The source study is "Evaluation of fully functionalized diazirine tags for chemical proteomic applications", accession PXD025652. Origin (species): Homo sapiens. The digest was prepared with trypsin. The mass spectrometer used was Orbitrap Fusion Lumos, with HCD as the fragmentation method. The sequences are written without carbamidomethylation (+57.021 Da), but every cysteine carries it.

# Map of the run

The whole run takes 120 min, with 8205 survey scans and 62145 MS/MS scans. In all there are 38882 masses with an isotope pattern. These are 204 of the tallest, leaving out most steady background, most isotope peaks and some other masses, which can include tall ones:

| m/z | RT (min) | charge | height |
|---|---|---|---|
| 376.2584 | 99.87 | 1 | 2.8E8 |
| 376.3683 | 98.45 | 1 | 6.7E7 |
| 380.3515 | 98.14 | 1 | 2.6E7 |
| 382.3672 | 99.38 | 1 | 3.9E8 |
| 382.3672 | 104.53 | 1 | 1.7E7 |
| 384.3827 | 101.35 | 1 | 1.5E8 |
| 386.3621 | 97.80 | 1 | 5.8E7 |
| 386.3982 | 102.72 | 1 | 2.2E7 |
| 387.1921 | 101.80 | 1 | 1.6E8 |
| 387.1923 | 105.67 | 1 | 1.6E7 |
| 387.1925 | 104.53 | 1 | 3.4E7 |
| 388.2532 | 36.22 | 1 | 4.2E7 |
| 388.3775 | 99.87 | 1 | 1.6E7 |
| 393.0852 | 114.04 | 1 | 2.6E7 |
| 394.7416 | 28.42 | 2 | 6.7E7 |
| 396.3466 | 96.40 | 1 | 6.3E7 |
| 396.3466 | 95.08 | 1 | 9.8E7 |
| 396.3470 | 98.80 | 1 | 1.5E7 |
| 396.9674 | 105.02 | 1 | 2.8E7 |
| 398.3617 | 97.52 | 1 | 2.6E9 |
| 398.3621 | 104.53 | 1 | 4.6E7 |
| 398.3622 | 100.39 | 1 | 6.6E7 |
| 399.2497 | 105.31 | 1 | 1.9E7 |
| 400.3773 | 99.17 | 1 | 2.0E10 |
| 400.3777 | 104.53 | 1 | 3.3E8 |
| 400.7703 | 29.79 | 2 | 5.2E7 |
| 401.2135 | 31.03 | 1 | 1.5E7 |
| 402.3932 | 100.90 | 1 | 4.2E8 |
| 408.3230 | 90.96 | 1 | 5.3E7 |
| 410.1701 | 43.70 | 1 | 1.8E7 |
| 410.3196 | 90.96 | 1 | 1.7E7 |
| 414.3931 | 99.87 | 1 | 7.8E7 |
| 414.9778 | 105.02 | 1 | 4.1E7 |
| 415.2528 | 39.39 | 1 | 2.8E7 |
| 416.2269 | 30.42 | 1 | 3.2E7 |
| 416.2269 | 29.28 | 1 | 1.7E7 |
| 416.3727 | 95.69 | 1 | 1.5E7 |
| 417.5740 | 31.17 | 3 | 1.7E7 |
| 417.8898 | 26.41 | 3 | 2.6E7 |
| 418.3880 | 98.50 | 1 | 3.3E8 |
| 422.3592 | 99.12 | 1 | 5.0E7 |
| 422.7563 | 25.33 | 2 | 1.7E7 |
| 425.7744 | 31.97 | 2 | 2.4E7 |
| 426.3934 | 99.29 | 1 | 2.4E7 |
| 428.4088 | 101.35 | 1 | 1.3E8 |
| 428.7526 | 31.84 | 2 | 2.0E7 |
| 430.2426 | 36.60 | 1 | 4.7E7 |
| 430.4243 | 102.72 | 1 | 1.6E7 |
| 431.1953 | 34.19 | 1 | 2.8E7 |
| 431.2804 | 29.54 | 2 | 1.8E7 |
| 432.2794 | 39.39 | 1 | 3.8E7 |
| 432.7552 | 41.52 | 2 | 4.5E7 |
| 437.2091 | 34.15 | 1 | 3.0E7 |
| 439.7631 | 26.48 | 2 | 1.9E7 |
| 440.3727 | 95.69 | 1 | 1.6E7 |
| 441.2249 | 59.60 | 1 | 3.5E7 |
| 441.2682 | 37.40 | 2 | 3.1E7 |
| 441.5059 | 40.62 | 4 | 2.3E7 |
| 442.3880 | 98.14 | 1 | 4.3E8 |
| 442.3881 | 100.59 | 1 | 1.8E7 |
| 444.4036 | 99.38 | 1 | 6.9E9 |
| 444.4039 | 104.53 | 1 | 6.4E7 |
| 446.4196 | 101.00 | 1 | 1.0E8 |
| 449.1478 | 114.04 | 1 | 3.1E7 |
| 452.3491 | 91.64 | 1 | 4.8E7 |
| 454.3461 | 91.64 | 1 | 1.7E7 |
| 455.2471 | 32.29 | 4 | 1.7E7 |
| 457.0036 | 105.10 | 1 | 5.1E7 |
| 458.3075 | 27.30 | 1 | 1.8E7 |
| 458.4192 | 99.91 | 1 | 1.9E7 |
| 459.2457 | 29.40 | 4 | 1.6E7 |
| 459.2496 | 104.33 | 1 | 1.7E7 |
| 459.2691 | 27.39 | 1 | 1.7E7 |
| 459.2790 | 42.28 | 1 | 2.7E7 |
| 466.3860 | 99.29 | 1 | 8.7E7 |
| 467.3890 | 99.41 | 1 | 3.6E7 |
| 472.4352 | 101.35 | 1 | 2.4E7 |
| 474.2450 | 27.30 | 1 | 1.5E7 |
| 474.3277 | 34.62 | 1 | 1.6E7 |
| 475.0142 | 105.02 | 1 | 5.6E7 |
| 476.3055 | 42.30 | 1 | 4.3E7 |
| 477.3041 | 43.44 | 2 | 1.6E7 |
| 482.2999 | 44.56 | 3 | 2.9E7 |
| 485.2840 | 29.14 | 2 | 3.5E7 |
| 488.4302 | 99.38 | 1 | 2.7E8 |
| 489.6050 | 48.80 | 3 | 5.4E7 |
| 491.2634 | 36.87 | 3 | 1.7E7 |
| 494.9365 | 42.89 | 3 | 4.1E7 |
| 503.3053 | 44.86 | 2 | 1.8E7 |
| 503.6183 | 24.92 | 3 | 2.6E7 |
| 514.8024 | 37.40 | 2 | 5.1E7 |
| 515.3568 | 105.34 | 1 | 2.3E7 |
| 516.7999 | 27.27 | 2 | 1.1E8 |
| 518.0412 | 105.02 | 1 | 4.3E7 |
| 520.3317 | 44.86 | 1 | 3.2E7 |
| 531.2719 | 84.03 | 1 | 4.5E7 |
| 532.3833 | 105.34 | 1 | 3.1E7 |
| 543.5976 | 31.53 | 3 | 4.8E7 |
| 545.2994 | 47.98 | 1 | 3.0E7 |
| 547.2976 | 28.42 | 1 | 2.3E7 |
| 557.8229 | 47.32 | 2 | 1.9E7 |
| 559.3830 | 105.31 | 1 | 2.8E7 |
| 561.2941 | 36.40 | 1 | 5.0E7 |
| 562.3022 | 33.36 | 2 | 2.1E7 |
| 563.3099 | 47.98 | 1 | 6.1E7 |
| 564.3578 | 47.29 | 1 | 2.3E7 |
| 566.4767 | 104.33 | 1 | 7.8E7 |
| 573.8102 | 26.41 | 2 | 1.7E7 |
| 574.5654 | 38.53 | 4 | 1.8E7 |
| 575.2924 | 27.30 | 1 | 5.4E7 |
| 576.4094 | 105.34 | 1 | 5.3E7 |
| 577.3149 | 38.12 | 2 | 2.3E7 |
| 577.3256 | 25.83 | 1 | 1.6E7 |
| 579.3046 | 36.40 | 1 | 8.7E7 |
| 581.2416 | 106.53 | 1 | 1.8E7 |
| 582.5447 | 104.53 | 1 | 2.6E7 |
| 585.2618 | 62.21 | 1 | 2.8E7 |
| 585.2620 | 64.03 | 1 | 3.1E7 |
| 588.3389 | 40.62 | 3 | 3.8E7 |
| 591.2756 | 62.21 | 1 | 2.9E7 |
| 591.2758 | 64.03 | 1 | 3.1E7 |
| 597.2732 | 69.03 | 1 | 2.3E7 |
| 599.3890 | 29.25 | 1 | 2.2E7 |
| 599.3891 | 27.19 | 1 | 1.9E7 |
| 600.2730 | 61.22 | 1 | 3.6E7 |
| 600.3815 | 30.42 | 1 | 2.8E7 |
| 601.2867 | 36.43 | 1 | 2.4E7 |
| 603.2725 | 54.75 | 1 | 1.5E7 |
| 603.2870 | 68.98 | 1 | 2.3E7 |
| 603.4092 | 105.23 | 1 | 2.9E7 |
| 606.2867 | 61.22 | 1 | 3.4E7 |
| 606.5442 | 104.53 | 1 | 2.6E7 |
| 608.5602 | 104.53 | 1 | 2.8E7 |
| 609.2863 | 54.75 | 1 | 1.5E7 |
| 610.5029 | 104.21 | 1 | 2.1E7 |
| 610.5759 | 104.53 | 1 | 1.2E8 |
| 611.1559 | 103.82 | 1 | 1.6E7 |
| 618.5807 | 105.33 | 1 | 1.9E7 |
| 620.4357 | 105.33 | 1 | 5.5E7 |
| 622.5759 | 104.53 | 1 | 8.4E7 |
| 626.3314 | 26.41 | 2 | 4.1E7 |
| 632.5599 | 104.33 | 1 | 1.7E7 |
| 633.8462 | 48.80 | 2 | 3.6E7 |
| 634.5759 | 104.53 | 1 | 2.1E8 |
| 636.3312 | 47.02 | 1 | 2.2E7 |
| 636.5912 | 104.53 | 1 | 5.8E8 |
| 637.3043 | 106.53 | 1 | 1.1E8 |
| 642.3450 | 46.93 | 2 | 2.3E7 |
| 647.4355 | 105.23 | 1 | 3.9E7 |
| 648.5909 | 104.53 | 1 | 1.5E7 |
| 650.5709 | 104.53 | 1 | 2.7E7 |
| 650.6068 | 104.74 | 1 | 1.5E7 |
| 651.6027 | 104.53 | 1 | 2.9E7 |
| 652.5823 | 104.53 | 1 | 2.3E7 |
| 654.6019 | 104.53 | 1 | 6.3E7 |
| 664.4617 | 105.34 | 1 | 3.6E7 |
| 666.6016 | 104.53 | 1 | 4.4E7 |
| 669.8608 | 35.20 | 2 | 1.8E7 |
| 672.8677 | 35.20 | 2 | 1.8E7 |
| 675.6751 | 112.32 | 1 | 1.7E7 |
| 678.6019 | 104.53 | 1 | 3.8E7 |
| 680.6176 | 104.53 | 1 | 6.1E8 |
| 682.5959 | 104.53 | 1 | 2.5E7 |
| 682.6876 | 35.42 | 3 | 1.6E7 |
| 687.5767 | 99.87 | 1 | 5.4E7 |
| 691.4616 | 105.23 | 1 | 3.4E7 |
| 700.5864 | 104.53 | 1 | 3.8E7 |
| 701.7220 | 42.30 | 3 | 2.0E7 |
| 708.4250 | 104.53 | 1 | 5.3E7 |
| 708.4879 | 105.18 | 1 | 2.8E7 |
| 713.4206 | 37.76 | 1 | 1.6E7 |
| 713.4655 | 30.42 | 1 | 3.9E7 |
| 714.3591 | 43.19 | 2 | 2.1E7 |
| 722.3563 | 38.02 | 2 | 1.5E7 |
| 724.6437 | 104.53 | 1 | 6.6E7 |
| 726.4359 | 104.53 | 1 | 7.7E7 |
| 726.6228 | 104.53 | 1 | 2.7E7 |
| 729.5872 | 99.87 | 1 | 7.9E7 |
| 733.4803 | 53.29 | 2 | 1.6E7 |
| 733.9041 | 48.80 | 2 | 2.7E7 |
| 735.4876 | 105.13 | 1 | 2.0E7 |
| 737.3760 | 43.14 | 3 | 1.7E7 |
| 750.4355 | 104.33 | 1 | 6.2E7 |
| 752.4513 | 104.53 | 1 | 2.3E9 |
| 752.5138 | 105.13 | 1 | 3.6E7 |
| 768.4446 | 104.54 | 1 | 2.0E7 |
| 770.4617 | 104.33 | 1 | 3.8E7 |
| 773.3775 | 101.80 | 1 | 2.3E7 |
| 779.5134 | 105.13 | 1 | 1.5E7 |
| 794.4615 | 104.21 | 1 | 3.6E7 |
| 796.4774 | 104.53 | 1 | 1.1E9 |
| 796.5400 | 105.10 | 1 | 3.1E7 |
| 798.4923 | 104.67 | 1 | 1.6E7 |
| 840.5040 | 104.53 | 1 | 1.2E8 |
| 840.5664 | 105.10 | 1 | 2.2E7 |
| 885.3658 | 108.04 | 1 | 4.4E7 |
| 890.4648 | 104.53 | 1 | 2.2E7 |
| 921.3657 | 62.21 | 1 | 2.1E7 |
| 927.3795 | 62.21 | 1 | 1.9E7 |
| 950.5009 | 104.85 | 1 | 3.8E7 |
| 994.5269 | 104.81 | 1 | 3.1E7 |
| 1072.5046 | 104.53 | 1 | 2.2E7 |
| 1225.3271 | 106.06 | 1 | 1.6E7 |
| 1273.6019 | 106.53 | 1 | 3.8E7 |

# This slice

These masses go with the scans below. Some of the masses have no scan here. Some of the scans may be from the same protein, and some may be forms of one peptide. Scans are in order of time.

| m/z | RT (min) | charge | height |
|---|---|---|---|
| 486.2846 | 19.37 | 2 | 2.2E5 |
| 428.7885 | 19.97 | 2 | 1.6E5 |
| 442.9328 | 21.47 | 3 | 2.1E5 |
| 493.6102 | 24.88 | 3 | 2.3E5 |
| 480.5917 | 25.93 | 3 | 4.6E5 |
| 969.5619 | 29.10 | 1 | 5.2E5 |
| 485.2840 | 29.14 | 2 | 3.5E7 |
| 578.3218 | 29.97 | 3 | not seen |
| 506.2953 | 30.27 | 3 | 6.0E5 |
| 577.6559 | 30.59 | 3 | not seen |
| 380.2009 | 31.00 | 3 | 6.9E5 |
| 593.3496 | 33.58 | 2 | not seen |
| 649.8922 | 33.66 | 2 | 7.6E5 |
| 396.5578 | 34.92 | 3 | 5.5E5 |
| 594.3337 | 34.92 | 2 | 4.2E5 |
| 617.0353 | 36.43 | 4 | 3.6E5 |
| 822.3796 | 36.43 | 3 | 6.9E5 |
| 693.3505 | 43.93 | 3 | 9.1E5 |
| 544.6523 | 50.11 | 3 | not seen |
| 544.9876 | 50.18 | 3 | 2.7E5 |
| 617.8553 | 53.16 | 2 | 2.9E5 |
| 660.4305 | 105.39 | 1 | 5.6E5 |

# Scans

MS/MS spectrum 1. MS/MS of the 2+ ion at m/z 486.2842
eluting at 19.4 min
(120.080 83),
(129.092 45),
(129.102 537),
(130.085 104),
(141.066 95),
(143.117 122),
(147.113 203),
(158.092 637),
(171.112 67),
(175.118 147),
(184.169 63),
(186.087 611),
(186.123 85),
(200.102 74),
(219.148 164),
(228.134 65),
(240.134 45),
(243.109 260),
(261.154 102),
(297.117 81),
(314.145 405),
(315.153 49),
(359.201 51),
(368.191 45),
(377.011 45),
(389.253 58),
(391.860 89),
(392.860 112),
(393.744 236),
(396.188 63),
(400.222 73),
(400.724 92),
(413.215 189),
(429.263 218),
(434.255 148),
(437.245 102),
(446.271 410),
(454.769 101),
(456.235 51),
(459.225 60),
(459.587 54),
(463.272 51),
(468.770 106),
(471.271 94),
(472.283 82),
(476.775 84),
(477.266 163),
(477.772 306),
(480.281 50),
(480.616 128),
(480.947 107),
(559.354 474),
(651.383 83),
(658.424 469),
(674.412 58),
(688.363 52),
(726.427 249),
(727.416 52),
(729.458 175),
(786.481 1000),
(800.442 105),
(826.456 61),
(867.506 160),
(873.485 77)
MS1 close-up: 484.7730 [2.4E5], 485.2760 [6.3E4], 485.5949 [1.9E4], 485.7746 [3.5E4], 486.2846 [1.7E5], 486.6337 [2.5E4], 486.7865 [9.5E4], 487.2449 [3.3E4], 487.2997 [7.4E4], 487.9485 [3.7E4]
Putative peptide: NAGAVIGKGGK (prob. 99%)
Identified fragments: 129.102: y1-18 | 130.085: y1-17 | 143.117: internal AV-28 | 147.113: y1 | 158.092: a2 | 171.112: internal AV | 186.087: b2 | 186.123: y2-18 | 200.102: internal AGA | 228.134: internal GAV | 243.109: b3 | 261.154: y3 | 297.117: b4-17 | 314.145: b4 | 389.253: y4 | 393.744: y9(2+) | 396.188: b5-17 | 413.215: b5 | 429.263: y10(2+) | 446.271: y5 | 477.772: parent-17(2+) | 559.354: y6 | 658.424: y7 | 729.458: y8 | 786.481: y9

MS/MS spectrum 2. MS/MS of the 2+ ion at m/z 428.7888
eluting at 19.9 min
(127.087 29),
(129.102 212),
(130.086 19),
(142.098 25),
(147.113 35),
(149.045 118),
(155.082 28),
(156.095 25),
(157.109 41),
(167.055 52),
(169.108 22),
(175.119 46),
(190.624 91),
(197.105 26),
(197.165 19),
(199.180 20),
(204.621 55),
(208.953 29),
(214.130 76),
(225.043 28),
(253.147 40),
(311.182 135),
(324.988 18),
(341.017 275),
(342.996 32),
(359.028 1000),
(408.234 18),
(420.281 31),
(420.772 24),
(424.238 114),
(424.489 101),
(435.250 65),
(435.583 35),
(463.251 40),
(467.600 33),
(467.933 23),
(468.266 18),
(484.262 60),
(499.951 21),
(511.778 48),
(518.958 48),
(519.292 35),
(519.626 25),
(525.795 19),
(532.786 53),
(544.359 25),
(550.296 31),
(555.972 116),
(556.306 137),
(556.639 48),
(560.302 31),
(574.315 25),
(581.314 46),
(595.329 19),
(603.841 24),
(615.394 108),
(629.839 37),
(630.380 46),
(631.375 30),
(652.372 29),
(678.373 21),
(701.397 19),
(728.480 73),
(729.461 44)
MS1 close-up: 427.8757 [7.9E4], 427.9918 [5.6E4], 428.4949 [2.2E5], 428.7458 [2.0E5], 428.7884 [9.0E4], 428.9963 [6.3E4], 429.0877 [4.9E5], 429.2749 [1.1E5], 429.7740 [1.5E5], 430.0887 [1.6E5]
Putative peptide: KLAAKGLR (prob. 75%) / KLAKLQR (prob. 15%)
The fragments do not clearly separate these candidates.
Identified fragments (top candidate): 157.109: y1-18 | 175.119: y1 | 420.281: parent-17(2+) | 544.359: y5 | 615.394: y6 | 728.480: y7

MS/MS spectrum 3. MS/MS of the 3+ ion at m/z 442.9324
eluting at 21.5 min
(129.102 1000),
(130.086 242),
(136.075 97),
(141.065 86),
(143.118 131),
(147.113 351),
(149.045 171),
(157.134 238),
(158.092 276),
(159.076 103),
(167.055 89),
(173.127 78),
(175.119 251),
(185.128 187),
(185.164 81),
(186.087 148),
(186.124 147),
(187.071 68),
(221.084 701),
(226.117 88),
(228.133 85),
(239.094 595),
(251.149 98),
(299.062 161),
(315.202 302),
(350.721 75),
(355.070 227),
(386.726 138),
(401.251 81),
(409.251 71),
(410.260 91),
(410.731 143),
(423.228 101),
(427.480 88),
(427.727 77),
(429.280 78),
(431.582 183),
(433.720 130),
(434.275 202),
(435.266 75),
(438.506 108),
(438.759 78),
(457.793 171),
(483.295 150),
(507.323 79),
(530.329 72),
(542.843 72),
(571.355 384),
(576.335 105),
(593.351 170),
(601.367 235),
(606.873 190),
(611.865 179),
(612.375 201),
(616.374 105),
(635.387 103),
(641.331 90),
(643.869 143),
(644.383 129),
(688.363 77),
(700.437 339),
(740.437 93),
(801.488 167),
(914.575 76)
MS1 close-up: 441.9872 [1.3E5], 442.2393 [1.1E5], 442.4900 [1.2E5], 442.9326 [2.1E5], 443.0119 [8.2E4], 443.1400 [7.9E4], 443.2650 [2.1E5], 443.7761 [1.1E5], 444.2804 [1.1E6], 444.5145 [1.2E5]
Against scan 1, this peptide measures about 355.22 Da heavier. Recurring here: that scan's b2 and y1. Moved by the same mass, divided by the ion's charge: scan 1's y3 to 616.374 (y6 here), y5 to 801.488 (y8 here), y6 to 914.575 (y9 here), y9(2+) to 571.355 (y12(2+) here), y10(2+) to 606.873 (y13(2+) here).
Putative peptide: NAGAVIGKGGKNIK (prob. 99%)
Identified fragments: 129.102: y1-18 | 130.086: y1-17 | 147.113: y1 | 158.092: a2 | 186.087: b2 | 228.133: internal GAV | 401.251: y8(2+) | 457.793: y9(2+) | 507.323: y10(2+) | 542.843: y11(2+) | 571.355: y12(2+) | 606.873: y13(2+) | 616.374: y6 | 801.488: y8 | 914.575: y9

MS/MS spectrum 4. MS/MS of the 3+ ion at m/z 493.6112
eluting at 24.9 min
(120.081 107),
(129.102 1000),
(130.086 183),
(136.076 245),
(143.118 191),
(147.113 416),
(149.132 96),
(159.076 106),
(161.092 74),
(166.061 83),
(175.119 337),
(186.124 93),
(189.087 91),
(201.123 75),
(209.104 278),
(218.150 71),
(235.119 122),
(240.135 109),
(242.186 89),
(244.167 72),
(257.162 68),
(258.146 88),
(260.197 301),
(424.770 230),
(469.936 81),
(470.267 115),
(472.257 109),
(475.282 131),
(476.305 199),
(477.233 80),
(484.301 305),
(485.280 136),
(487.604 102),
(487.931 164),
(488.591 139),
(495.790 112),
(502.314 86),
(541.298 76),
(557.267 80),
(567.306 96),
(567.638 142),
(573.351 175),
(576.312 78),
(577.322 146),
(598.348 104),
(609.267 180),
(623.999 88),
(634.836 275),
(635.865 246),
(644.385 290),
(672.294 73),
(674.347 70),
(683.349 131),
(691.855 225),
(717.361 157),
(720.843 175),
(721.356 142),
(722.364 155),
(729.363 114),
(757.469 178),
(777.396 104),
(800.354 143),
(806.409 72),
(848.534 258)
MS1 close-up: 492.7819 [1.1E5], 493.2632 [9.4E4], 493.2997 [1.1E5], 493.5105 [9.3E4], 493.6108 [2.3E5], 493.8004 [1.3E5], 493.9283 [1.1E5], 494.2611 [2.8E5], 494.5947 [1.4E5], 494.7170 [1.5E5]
Putative peptide: AHSGAQGLLAAQKAR (prob. 99%)
Identified fragments: 175.119: y1 | 209.104: b2 | 469.936: y14(3+) | 470.267: y14(3+) isotope | 484.301: y4-18 | 485.280: y4-17 | 487.604: parent-18(3+) | 487.931: parent-17(3+) | 502.314: y4 | 573.351: y5 | 609.267: b7 | 635.865: y13(2+) | 644.385: y6 | 722.364: b8 | 757.469: y7

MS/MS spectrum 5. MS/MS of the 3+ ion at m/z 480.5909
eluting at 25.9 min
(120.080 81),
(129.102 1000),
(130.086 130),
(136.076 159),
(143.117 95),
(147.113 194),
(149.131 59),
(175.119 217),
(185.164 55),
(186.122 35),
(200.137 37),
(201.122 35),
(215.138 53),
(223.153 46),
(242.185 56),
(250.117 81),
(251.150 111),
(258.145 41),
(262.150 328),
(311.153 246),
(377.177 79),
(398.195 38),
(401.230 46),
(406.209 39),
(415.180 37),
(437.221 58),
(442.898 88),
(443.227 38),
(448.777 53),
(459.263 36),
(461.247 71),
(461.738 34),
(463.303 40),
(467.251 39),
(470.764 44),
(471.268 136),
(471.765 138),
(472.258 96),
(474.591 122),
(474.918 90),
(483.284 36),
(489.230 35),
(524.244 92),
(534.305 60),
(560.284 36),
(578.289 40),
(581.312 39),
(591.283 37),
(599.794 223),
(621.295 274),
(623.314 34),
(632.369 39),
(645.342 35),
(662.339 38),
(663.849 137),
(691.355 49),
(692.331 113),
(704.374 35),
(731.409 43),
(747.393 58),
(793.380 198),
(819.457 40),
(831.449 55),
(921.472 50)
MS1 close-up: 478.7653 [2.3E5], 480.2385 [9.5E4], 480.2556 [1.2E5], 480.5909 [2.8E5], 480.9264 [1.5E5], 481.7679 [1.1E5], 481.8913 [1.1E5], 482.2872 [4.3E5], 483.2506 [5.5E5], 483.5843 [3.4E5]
Putative peptide: IKNYKTAPFDSR (prob. 99%)
Identified fragments: 120.080: imm. F | 136.076: imm. Y | 175.119: y1 | 242.185: b2 | 262.150: y2 | 311.153: y5(2+) | 377.177: y3 | 401.230: b7-18(2+) | 406.209: internal KNY | 442.898: y11(3+) | 461.247: y8(2+) | 474.591: parent-18(3+) | 474.918: parent-17(3+) | 524.244: y4 | 534.305: internal KNYK | 591.283: y10-17(2+) | 599.794: y10(2+) | 621.295: y5 | 663.849: y11(2+) | 692.331: y6 | 731.409: b6-17 | 793.380: y7 | 819.457: b7 | 921.472: y8

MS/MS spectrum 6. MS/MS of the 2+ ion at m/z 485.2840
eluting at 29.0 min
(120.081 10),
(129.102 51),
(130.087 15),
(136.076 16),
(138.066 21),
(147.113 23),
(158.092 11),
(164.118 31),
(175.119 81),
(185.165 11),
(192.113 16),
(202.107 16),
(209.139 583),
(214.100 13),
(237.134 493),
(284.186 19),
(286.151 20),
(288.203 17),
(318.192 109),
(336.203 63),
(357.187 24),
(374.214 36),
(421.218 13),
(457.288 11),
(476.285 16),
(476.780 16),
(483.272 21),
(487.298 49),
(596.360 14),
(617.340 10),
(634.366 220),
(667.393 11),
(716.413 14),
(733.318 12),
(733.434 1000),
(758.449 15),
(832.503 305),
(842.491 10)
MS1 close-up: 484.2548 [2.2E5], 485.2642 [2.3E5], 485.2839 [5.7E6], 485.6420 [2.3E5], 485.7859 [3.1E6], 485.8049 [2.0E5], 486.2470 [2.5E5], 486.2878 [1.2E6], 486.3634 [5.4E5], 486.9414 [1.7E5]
Putative peptide: HVVFIAQR (prob. 99%)
Identified fragments: 120.081: imm. F | 158.092: y1-17 | 175.119: y1 | 209.139: a2 | 237.134: b2 | 286.151: y2-17 | 318.192: b3-18 | 336.203: b3 | 357.187: y3-17 | 374.214: y3 | 483.272: b4 | 487.298: y4 | 596.360: b5 | 617.340: y5-17 | 634.366: y5 | 667.393: b6 | 716.413: y6-17 | 733.434: y6 | 832.503: y7

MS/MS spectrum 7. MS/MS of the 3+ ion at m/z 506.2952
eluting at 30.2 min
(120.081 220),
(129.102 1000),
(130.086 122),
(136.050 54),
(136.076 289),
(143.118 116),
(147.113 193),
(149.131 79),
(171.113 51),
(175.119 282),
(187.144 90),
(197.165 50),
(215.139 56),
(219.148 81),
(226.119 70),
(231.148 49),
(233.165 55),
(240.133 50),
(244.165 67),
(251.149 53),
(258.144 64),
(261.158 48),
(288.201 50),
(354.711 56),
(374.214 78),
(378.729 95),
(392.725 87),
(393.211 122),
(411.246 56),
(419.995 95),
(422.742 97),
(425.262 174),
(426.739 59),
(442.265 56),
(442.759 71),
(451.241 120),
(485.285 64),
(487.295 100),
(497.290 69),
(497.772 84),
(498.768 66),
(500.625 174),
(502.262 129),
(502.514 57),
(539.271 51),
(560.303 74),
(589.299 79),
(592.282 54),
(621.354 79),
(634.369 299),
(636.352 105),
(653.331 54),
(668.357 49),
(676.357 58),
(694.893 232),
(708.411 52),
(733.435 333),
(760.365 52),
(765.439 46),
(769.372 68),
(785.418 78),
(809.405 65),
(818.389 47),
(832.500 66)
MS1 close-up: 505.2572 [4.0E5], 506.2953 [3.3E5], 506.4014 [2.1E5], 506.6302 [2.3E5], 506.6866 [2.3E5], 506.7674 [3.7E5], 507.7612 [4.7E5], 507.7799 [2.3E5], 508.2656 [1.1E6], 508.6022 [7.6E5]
Relative to scan 6, the neutral mass is about 547.31 Da heavier. The peaks in common include scan 6's y1, y3, y4, y5, y6 and y7.
Putative peptide: KFSGKHVVFIAQR (prob. 99%)
Identified fragments: 120.081: imm. F | 175.119: y1 | 374.214: y3 | 392.725: b7(2+) | 442.265: b8(2+) | 485.285: y8(2+) | 487.295: y4 | 500.625: parent-17(3+) | 621.354: y11(2+) | 634.369: y5 | 668.357: b6-17 | 694.893: y12(2+) | 733.435: y6 | 832.500: y7

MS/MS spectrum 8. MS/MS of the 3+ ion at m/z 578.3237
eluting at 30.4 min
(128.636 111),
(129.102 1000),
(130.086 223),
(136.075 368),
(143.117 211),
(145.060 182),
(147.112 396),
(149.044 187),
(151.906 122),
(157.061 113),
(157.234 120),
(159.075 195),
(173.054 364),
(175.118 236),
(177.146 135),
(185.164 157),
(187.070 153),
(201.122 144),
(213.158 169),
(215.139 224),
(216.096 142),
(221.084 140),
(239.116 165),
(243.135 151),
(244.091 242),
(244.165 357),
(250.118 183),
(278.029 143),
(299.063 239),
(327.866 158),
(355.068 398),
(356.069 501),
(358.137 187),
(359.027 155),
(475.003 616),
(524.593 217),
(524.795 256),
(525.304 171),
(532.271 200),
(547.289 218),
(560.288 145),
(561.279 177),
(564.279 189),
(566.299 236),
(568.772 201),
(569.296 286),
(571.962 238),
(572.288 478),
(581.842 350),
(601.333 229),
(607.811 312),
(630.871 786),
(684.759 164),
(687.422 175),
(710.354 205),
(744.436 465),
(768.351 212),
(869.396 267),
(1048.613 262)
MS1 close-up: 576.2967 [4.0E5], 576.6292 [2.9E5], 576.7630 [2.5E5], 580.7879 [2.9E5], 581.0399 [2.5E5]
Putative peptide: DGANIVIAAKTAQPHPK selected as M+2 (prob. 90%)
Identified fragments: 129.102: y1-18 | 130.086: y1-17 | 145.060: a2 | 147.112: y1 | 173.054: b2 | 216.096: a3 | 244.091: b3 | 244.165: y2 | 358.137: b4 | 524.795: y10(2+) | 630.871: y12(2+) | 744.436: y14(2+)

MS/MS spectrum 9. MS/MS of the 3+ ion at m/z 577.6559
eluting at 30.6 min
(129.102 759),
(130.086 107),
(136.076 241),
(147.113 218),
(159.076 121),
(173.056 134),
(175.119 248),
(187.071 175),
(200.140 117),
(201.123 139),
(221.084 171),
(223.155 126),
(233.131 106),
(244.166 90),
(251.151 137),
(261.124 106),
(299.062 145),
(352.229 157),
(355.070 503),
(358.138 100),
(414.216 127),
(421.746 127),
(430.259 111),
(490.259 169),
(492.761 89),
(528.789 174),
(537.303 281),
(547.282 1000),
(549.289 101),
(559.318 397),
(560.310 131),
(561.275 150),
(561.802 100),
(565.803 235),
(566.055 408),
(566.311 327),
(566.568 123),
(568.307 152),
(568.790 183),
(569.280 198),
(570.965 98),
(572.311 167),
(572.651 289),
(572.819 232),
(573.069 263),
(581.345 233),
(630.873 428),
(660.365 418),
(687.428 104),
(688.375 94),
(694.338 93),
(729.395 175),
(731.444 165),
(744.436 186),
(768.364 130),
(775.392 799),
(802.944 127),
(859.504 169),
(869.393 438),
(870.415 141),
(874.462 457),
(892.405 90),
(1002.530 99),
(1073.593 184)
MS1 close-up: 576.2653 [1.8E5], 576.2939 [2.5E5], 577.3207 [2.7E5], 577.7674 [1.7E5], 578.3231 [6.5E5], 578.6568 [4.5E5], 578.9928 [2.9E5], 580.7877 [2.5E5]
Putative peptide: DGANIVIAAKTAQPHPK (prob. 90%)
Identified fragments: 129.102: y1-18 | 130.086: y1-17 | 147.113: y1 | 173.056: b2 | 244.166: y2 | 358.138: b4 | 572.819: y11-17(2+) | 581.345: y11(2+) | 630.873: y12(2+) | 687.428: y13(2+) | 744.436: y14(2+)
Probable co-eluting peptide: KTKPYIQVDIGGGQTK, 3+, precursor 578.32. Ions: 547.282: y6 | 660.365: y7 | 731.444: b6 | 775.392: y8 | 859.504: b7 | 874.462: y9 | 1002.530: y10

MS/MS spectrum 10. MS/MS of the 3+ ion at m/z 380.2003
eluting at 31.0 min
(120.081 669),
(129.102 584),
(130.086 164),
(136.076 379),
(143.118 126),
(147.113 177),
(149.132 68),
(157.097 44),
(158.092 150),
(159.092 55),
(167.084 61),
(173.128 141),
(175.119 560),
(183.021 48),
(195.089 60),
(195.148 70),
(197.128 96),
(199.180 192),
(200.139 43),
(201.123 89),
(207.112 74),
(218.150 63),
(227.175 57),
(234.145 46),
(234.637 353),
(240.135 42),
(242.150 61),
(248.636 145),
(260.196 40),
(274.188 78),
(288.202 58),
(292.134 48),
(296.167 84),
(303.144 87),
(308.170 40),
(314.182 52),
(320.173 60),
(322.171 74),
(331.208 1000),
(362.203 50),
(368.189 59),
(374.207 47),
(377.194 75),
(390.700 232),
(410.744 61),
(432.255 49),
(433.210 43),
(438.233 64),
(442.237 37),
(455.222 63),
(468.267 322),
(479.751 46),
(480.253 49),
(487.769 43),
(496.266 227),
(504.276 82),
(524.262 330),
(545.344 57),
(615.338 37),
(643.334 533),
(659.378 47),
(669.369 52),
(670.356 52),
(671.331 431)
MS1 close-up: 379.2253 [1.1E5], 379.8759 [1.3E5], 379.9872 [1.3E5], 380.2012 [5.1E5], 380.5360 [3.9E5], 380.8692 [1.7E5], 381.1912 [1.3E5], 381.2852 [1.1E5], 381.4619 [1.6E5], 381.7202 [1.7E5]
Putative peptide: YRGFFHGVR (prob. 99%)
Identified fragments: 120.081: imm. F | 129.102: internal GV-28 | 136.076: imm. Y | 157.097: internal GV | 158.092: y1-17 | 175.119: y1 | 195.089: internal HG | 234.637: y4(2+) | 274.188: y2 | 303.144: b2-17 | 308.170: y5(2+) | 314.182: y3-17 | 320.173: b2 | 331.208: y3 | 377.194: b3 | 433.210: b7(2+) | 468.267: y4 | 479.751: y8-17(2+) | 480.253: y8-17(2+) isotope | 496.266: a4 | 524.262: b4 | 615.338: y5 | 643.334: a5 | 671.331: b5

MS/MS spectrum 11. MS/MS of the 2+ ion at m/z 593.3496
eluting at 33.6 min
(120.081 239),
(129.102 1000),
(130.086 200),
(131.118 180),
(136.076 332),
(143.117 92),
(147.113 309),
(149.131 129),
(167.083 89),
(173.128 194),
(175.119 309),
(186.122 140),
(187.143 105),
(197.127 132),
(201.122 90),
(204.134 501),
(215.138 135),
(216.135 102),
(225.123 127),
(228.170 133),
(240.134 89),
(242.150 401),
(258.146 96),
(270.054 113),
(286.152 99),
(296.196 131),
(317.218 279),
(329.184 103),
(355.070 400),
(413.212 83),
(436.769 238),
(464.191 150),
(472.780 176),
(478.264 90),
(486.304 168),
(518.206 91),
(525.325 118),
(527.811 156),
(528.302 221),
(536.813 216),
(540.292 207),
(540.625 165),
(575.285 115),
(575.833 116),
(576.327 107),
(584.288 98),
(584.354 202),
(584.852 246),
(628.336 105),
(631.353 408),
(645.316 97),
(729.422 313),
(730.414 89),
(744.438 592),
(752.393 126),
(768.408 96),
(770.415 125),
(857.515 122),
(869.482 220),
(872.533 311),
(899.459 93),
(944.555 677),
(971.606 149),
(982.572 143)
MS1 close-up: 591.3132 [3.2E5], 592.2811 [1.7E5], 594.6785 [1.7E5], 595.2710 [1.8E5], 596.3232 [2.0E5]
Putative peptide: LQSKNAGAVIGK (prob. 99%)
Identified fragments: 129.102: y1-18 | 130.086: y1-17 | 147.113: y1 | 186.122: y2-18 | 204.134: y2 | 225.123: b2-17 | 242.150: b2 | 317.218: y3 | 329.184: b3 | 472.780: y10(2+) | 527.811: y11-18(2+) | 528.302: y11-17(2+) | 536.813: y11(2+) | 584.354: parent-18(2+) | 584.852: parent-18(2+) isotope | 729.422: y8 | 752.393: b8-18 | 770.415: b8 | 857.515: y9 | 869.482: b9 | 944.555: y10 | 982.572: b10

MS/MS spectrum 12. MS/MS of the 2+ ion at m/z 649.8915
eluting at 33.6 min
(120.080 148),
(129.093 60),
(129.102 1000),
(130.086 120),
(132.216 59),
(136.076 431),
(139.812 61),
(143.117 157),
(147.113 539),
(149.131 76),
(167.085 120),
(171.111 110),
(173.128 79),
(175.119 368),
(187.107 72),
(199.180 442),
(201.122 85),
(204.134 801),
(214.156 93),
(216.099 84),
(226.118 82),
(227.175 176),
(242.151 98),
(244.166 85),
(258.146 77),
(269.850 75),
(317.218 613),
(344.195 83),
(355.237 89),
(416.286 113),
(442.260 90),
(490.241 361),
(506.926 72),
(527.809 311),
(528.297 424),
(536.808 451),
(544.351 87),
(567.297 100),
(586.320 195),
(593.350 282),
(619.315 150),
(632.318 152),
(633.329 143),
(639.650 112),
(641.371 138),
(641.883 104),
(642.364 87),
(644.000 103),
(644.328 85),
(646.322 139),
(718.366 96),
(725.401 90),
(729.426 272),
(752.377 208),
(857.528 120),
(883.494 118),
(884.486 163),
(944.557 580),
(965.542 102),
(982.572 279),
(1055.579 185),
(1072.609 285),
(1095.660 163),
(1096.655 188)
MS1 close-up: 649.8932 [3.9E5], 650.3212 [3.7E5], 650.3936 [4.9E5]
Relative to scan 11, the neutral mass is about 113.08 Da heavier. Shared peaks include that scan's y1, y2, y3, y8, y9, y10 and y11(2+). Shifted by that mass: scan 11's b2 to 355.237 (b3 here), b3 to 442.260 (b4 here), b8 to 883.494 (b9 here), b9 to 982.572 (b10 here), b10 to 1095.660 (b11 here).
Putative peptide: LLQSKNAGAVIGK (prob. 99%)
Identified fragments: 129.102: y1-18 | 130.086: y1-17 | 143.117: internal AV-28 | 147.113: y1 | 171.111: internal AV | 187.107: y2-17 | 199.180: a2 | 204.134: y2 | 214.156: internal LQ-28 | 216.099: internal QS | 227.175: b2 | 242.151: internal LQ | 317.218: y3 | 344.195: internal QSK | 355.237: b3 | 416.286: y4 | 442.260: b4 | 527.809: y11-18(2+) | 528.297: y11-17(2+) | 536.808: y11(2+) | 544.351: y6 | 593.350: y12(2+) | 641.371: parent-17(2+) | 729.426: y8 | 857.528: y9 | 883.494: b9 | 944.557: y10 | 965.542: b10-17 | 982.572: b10 | 1055.579: y11-17 | 1072.609: y11 | 1095.660: b11 | 1096.655: b11 isotope

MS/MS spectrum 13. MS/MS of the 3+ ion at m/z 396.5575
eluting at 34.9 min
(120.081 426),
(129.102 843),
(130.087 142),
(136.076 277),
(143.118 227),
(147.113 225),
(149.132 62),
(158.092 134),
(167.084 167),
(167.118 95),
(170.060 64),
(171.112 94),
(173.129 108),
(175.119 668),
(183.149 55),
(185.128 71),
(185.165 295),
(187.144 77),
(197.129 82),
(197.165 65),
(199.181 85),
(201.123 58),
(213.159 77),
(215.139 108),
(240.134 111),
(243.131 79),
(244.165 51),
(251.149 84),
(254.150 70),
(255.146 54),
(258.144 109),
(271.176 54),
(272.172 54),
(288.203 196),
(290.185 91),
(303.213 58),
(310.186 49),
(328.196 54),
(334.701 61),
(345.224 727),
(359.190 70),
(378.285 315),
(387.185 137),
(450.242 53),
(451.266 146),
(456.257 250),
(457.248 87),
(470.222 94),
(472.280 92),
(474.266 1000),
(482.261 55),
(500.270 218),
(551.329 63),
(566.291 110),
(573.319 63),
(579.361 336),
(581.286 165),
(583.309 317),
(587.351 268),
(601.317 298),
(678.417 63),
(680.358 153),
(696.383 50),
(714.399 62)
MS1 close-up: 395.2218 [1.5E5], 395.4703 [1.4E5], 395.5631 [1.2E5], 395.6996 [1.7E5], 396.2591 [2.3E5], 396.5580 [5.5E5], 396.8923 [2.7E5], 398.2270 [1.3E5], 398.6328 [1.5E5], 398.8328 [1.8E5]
Putative peptide: KEELTLEGIR (prob. 99%)
Identified fragments: 143.118: internal GI-28 | 158.092: y1-17 | 171.112: internal GI | 175.119: y1 | 187.144: internal LT-28 | 197.129: internal LT-18 | 215.139: internal LT | 240.134: b2-18 | 243.131: internal EL | 258.144: b2 | 271.176: y2-17 | 288.203: y2 | 328.196: y3-17 | 345.224: y3 | 359.190: a3 | 387.185: b3 | 456.257: y4-18 | 474.266: y4 | 482.261: b4-18 | 500.270: b4 | 573.319: a5 | 583.309: b5-18 | 587.351: y5 | 601.317: b5 | 714.399: b6

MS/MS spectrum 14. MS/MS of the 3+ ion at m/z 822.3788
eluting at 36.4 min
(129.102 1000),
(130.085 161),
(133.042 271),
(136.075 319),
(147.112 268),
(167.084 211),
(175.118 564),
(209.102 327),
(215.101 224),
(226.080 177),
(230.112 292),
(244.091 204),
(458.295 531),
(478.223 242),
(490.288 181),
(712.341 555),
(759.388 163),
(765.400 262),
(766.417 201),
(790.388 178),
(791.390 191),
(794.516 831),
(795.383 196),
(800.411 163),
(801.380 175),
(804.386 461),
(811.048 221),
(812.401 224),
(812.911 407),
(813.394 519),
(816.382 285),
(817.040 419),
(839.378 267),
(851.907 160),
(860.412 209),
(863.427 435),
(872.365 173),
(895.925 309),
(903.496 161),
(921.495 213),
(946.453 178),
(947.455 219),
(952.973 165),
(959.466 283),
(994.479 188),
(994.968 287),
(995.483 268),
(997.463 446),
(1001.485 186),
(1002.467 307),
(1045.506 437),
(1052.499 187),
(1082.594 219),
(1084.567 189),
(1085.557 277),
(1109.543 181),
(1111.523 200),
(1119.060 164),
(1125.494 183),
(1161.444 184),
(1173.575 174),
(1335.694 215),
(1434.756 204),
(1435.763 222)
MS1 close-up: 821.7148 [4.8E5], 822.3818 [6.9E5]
Putative peptide: ENTQTTIKLFQECCPHSTDR (prob. 90%)
Identified fragments: 133.042: imm. C(cam) | 175.118: y1 | 226.080: b2-18 | 244.091: b2 | 478.223: y4 | 712.341: y6 | 816.382: parent-18(3+) | 839.378: y13(2+) | 872.365: y7 | 895.925: y14(2+) | 946.453: y15(2+) | 1052.499: y17-17(2+) | 1111.523: y18(2+) | 1161.444: y9

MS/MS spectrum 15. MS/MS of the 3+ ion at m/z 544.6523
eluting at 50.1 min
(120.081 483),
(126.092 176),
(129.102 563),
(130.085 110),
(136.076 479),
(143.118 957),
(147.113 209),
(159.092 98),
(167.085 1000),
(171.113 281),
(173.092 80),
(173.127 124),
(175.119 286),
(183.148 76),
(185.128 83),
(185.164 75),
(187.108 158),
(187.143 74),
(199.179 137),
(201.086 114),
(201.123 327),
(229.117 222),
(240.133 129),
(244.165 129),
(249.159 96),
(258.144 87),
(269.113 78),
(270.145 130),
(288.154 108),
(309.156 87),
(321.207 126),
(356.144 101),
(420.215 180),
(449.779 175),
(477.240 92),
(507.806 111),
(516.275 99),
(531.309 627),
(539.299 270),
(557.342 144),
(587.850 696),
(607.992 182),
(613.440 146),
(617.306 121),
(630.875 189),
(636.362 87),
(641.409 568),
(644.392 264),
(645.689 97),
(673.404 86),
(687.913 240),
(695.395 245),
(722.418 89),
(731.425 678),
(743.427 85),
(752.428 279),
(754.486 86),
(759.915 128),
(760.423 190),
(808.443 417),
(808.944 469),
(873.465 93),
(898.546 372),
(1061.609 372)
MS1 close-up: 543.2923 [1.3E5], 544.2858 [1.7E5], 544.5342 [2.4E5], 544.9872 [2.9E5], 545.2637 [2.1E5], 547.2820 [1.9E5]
Putative peptide: GLSSLLYGSIPKAAVR (prob. 99%)
Identified fragments: 136.076: imm. Y | 143.118: a2 | 171.113: b2 | 173.127: internal LS-28 | 175.119: y1 | 201.123: internal LS | 240.133: b3-18 | 258.144: b3 | 270.145: internal LSS-18 | 288.154: internal LSS | 321.207: y6(2+) | 449.779: y9(2+) | 531.309: y10(2+) | 587.850: y11(2+) | 641.409: y6 | 644.392: y12(2+) | 687.913: y13(2+) | 722.418: y14-18(2+) | 731.425: y14(2+) | 754.486: y7 | 898.546: y9 | 1061.609: y10

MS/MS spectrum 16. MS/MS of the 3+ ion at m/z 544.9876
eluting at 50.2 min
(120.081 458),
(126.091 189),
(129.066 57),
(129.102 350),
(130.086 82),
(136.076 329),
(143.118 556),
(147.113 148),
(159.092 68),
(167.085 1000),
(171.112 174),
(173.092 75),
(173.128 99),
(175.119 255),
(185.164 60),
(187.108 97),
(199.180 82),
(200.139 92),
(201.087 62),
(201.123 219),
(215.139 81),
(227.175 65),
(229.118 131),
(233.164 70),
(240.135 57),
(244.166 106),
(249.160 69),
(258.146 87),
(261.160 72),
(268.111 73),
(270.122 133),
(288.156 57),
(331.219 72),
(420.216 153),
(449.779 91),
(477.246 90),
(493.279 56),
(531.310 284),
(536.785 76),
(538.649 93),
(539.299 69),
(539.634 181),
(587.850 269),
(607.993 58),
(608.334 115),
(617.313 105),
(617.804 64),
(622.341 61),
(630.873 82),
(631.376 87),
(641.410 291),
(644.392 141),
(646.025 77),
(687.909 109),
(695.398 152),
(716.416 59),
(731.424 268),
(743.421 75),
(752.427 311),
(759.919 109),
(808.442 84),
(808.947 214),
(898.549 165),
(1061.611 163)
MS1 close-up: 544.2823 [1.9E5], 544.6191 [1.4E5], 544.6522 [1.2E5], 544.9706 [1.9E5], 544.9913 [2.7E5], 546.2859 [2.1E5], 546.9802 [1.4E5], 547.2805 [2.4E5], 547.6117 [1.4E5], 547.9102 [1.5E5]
Putative peptide: GLSSLLYGSIPKAAVR selected as M+1 (prob. 99%)
Identified fragments: 136.076: imm. Y | 143.118: a2 | 171.112: b2 | 175.119: y1 | 240.135: b3-18 | 258.146: b3 | 288.156: internal LSS | 449.779: y9(2+) | 531.310: y10(2+) | 538.649: parent-18(3+) | 587.850: y11(2+) | 641.410: y6 | 644.392: y12(2+) | 687.909: y13(2+) | 731.424: y14(2+) | 898.549: y9 | 1061.611: y10

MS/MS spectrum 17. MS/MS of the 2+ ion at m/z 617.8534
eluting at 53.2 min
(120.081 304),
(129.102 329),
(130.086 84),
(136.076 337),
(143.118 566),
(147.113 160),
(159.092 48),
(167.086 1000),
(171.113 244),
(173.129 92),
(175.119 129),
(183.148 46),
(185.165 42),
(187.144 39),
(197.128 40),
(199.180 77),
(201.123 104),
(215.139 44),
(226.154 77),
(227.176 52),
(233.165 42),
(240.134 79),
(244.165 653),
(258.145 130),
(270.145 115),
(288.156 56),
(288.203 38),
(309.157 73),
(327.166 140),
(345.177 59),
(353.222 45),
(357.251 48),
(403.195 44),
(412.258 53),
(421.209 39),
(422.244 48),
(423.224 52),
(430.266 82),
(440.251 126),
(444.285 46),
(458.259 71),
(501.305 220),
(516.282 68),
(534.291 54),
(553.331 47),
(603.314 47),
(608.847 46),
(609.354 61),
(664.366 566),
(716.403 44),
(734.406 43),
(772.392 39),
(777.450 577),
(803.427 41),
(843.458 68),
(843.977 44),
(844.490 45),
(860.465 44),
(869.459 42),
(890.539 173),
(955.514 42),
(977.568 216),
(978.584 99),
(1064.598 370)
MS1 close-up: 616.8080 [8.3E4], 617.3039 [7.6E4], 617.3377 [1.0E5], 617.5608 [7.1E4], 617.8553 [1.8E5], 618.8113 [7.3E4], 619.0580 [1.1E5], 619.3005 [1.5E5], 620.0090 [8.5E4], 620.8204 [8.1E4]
Relative to scan 15, the neutral mass is about 397.24 Da lighter. The peaks in common include that scan's b2 and b3. Moved by the same mass: scan 15's y6 to 244.165 (y2 here), y7 to 357.251 (y3 here), y9 to 501.305 (y5 here), y10 to 664.366 (y6 here).
Putative peptide: GLSSLLYGSIPK (prob. 99%)
Identified fragments: 129.102: y1-18 | 130.086: y1-17 | 136.076: imm. Y | 143.118: a2 | 147.113: y1 | 171.113: b2 | 173.129: internal LS-28 | 199.180: internal LL-28 | 201.123: internal LS | 226.154: y2-18 | 227.176: internal LL | 240.134: b3-18 | 244.165: y2 | 258.145: b3 | 270.145: internal LSS-18 | 288.156: internal LSS | 327.166: b4-18 | 345.177: b4 | 357.251: y3 | 421.209: internal LYGS | 430.266: a5 | 440.251: b5-18 | 444.285: y4 | 458.259: b5 | 501.305: y5 | 553.331: b6-18 | 608.847: parent-18(2+) | 609.354: parent-18(2+) isotope | 664.366: y6 | 716.403: b7-18 | 734.406: b7 | 777.450: y7 | 890.539: y8 | 977.568: y9 | 1064.598: y10

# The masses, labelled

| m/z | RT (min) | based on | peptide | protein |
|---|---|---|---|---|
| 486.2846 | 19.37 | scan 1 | NAGAVIGKGGK | HNRNPK |
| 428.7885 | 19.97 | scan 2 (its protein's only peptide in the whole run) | KLAAKGLR (uncertain) | NDUFB3, if the peptide is right (rests on one peptide) |
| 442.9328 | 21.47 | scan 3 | NAGAVIGKGGKNIK | HNRNPK |
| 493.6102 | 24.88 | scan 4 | AHSGAQGLLAAQKAR | YARS2 |
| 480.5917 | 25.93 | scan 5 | IKNYKTAPFDSR | COX6B1 |
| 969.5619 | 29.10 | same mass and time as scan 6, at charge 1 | HVVFIAQR | RPS7 |
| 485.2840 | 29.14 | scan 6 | HVVFIAQR | RPS7 |
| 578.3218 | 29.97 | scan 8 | DGANIVIAAKTAQPHPK selected as M+2 | HSDL2 |
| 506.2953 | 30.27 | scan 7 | KFSGKHVVFIAQR | RPS7 |
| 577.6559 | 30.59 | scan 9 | DGANIVIAAKTAQPHPK | HSDL2 |
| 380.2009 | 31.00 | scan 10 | YRGFFHGVR | SLC25A1 |
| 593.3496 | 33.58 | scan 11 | LQSKNAGAVIGK | HNRNPK |
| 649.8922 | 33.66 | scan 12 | LLQSKNAGAVIGK | HNRNPK |
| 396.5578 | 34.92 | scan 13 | KEELTLEGIR | EIF4A1 |
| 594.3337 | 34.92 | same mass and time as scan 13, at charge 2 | KEELTLEGIR | EIF4A1 |
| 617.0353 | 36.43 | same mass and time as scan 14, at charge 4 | ENTQTTIKLFQECCPHSTDR | HNRNPK |
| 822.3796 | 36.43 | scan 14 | ENTQTTIKLFQECCPHSTDR | HNRNPK |
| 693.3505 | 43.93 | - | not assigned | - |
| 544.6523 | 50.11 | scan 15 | GLSSLLYGSIPKAAVR | SLC25A1 |
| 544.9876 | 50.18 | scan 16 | GLSSLLYGSIPKAAVR selected as M+1 | SLC25A1 |
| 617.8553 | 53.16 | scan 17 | GLSSLLYGSIPK | SLC25A1 |
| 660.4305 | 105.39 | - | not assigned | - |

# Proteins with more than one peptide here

- Scans 1, 3, 11, 12 and 14: 5 peptides of Heterogeneous nuclear ribonucleoprotein K (HNRNPK, P61978). These scans cover residues 48-66 and 172-191 of its 463 residues.
- Scans 6 and 7: 2 peptides of Small ribosomal subunit protein eS7 (RPS7, P62081). These scans cover residues 86-98 of its 194 residues.
- Scans 10, 15, 16 and 17: 3 peptides of Tricarboxylate transport protein, mitochondrial (SLC25A1, P53007). These scans cover residues 86-101 and 161-169 of its 311 residues.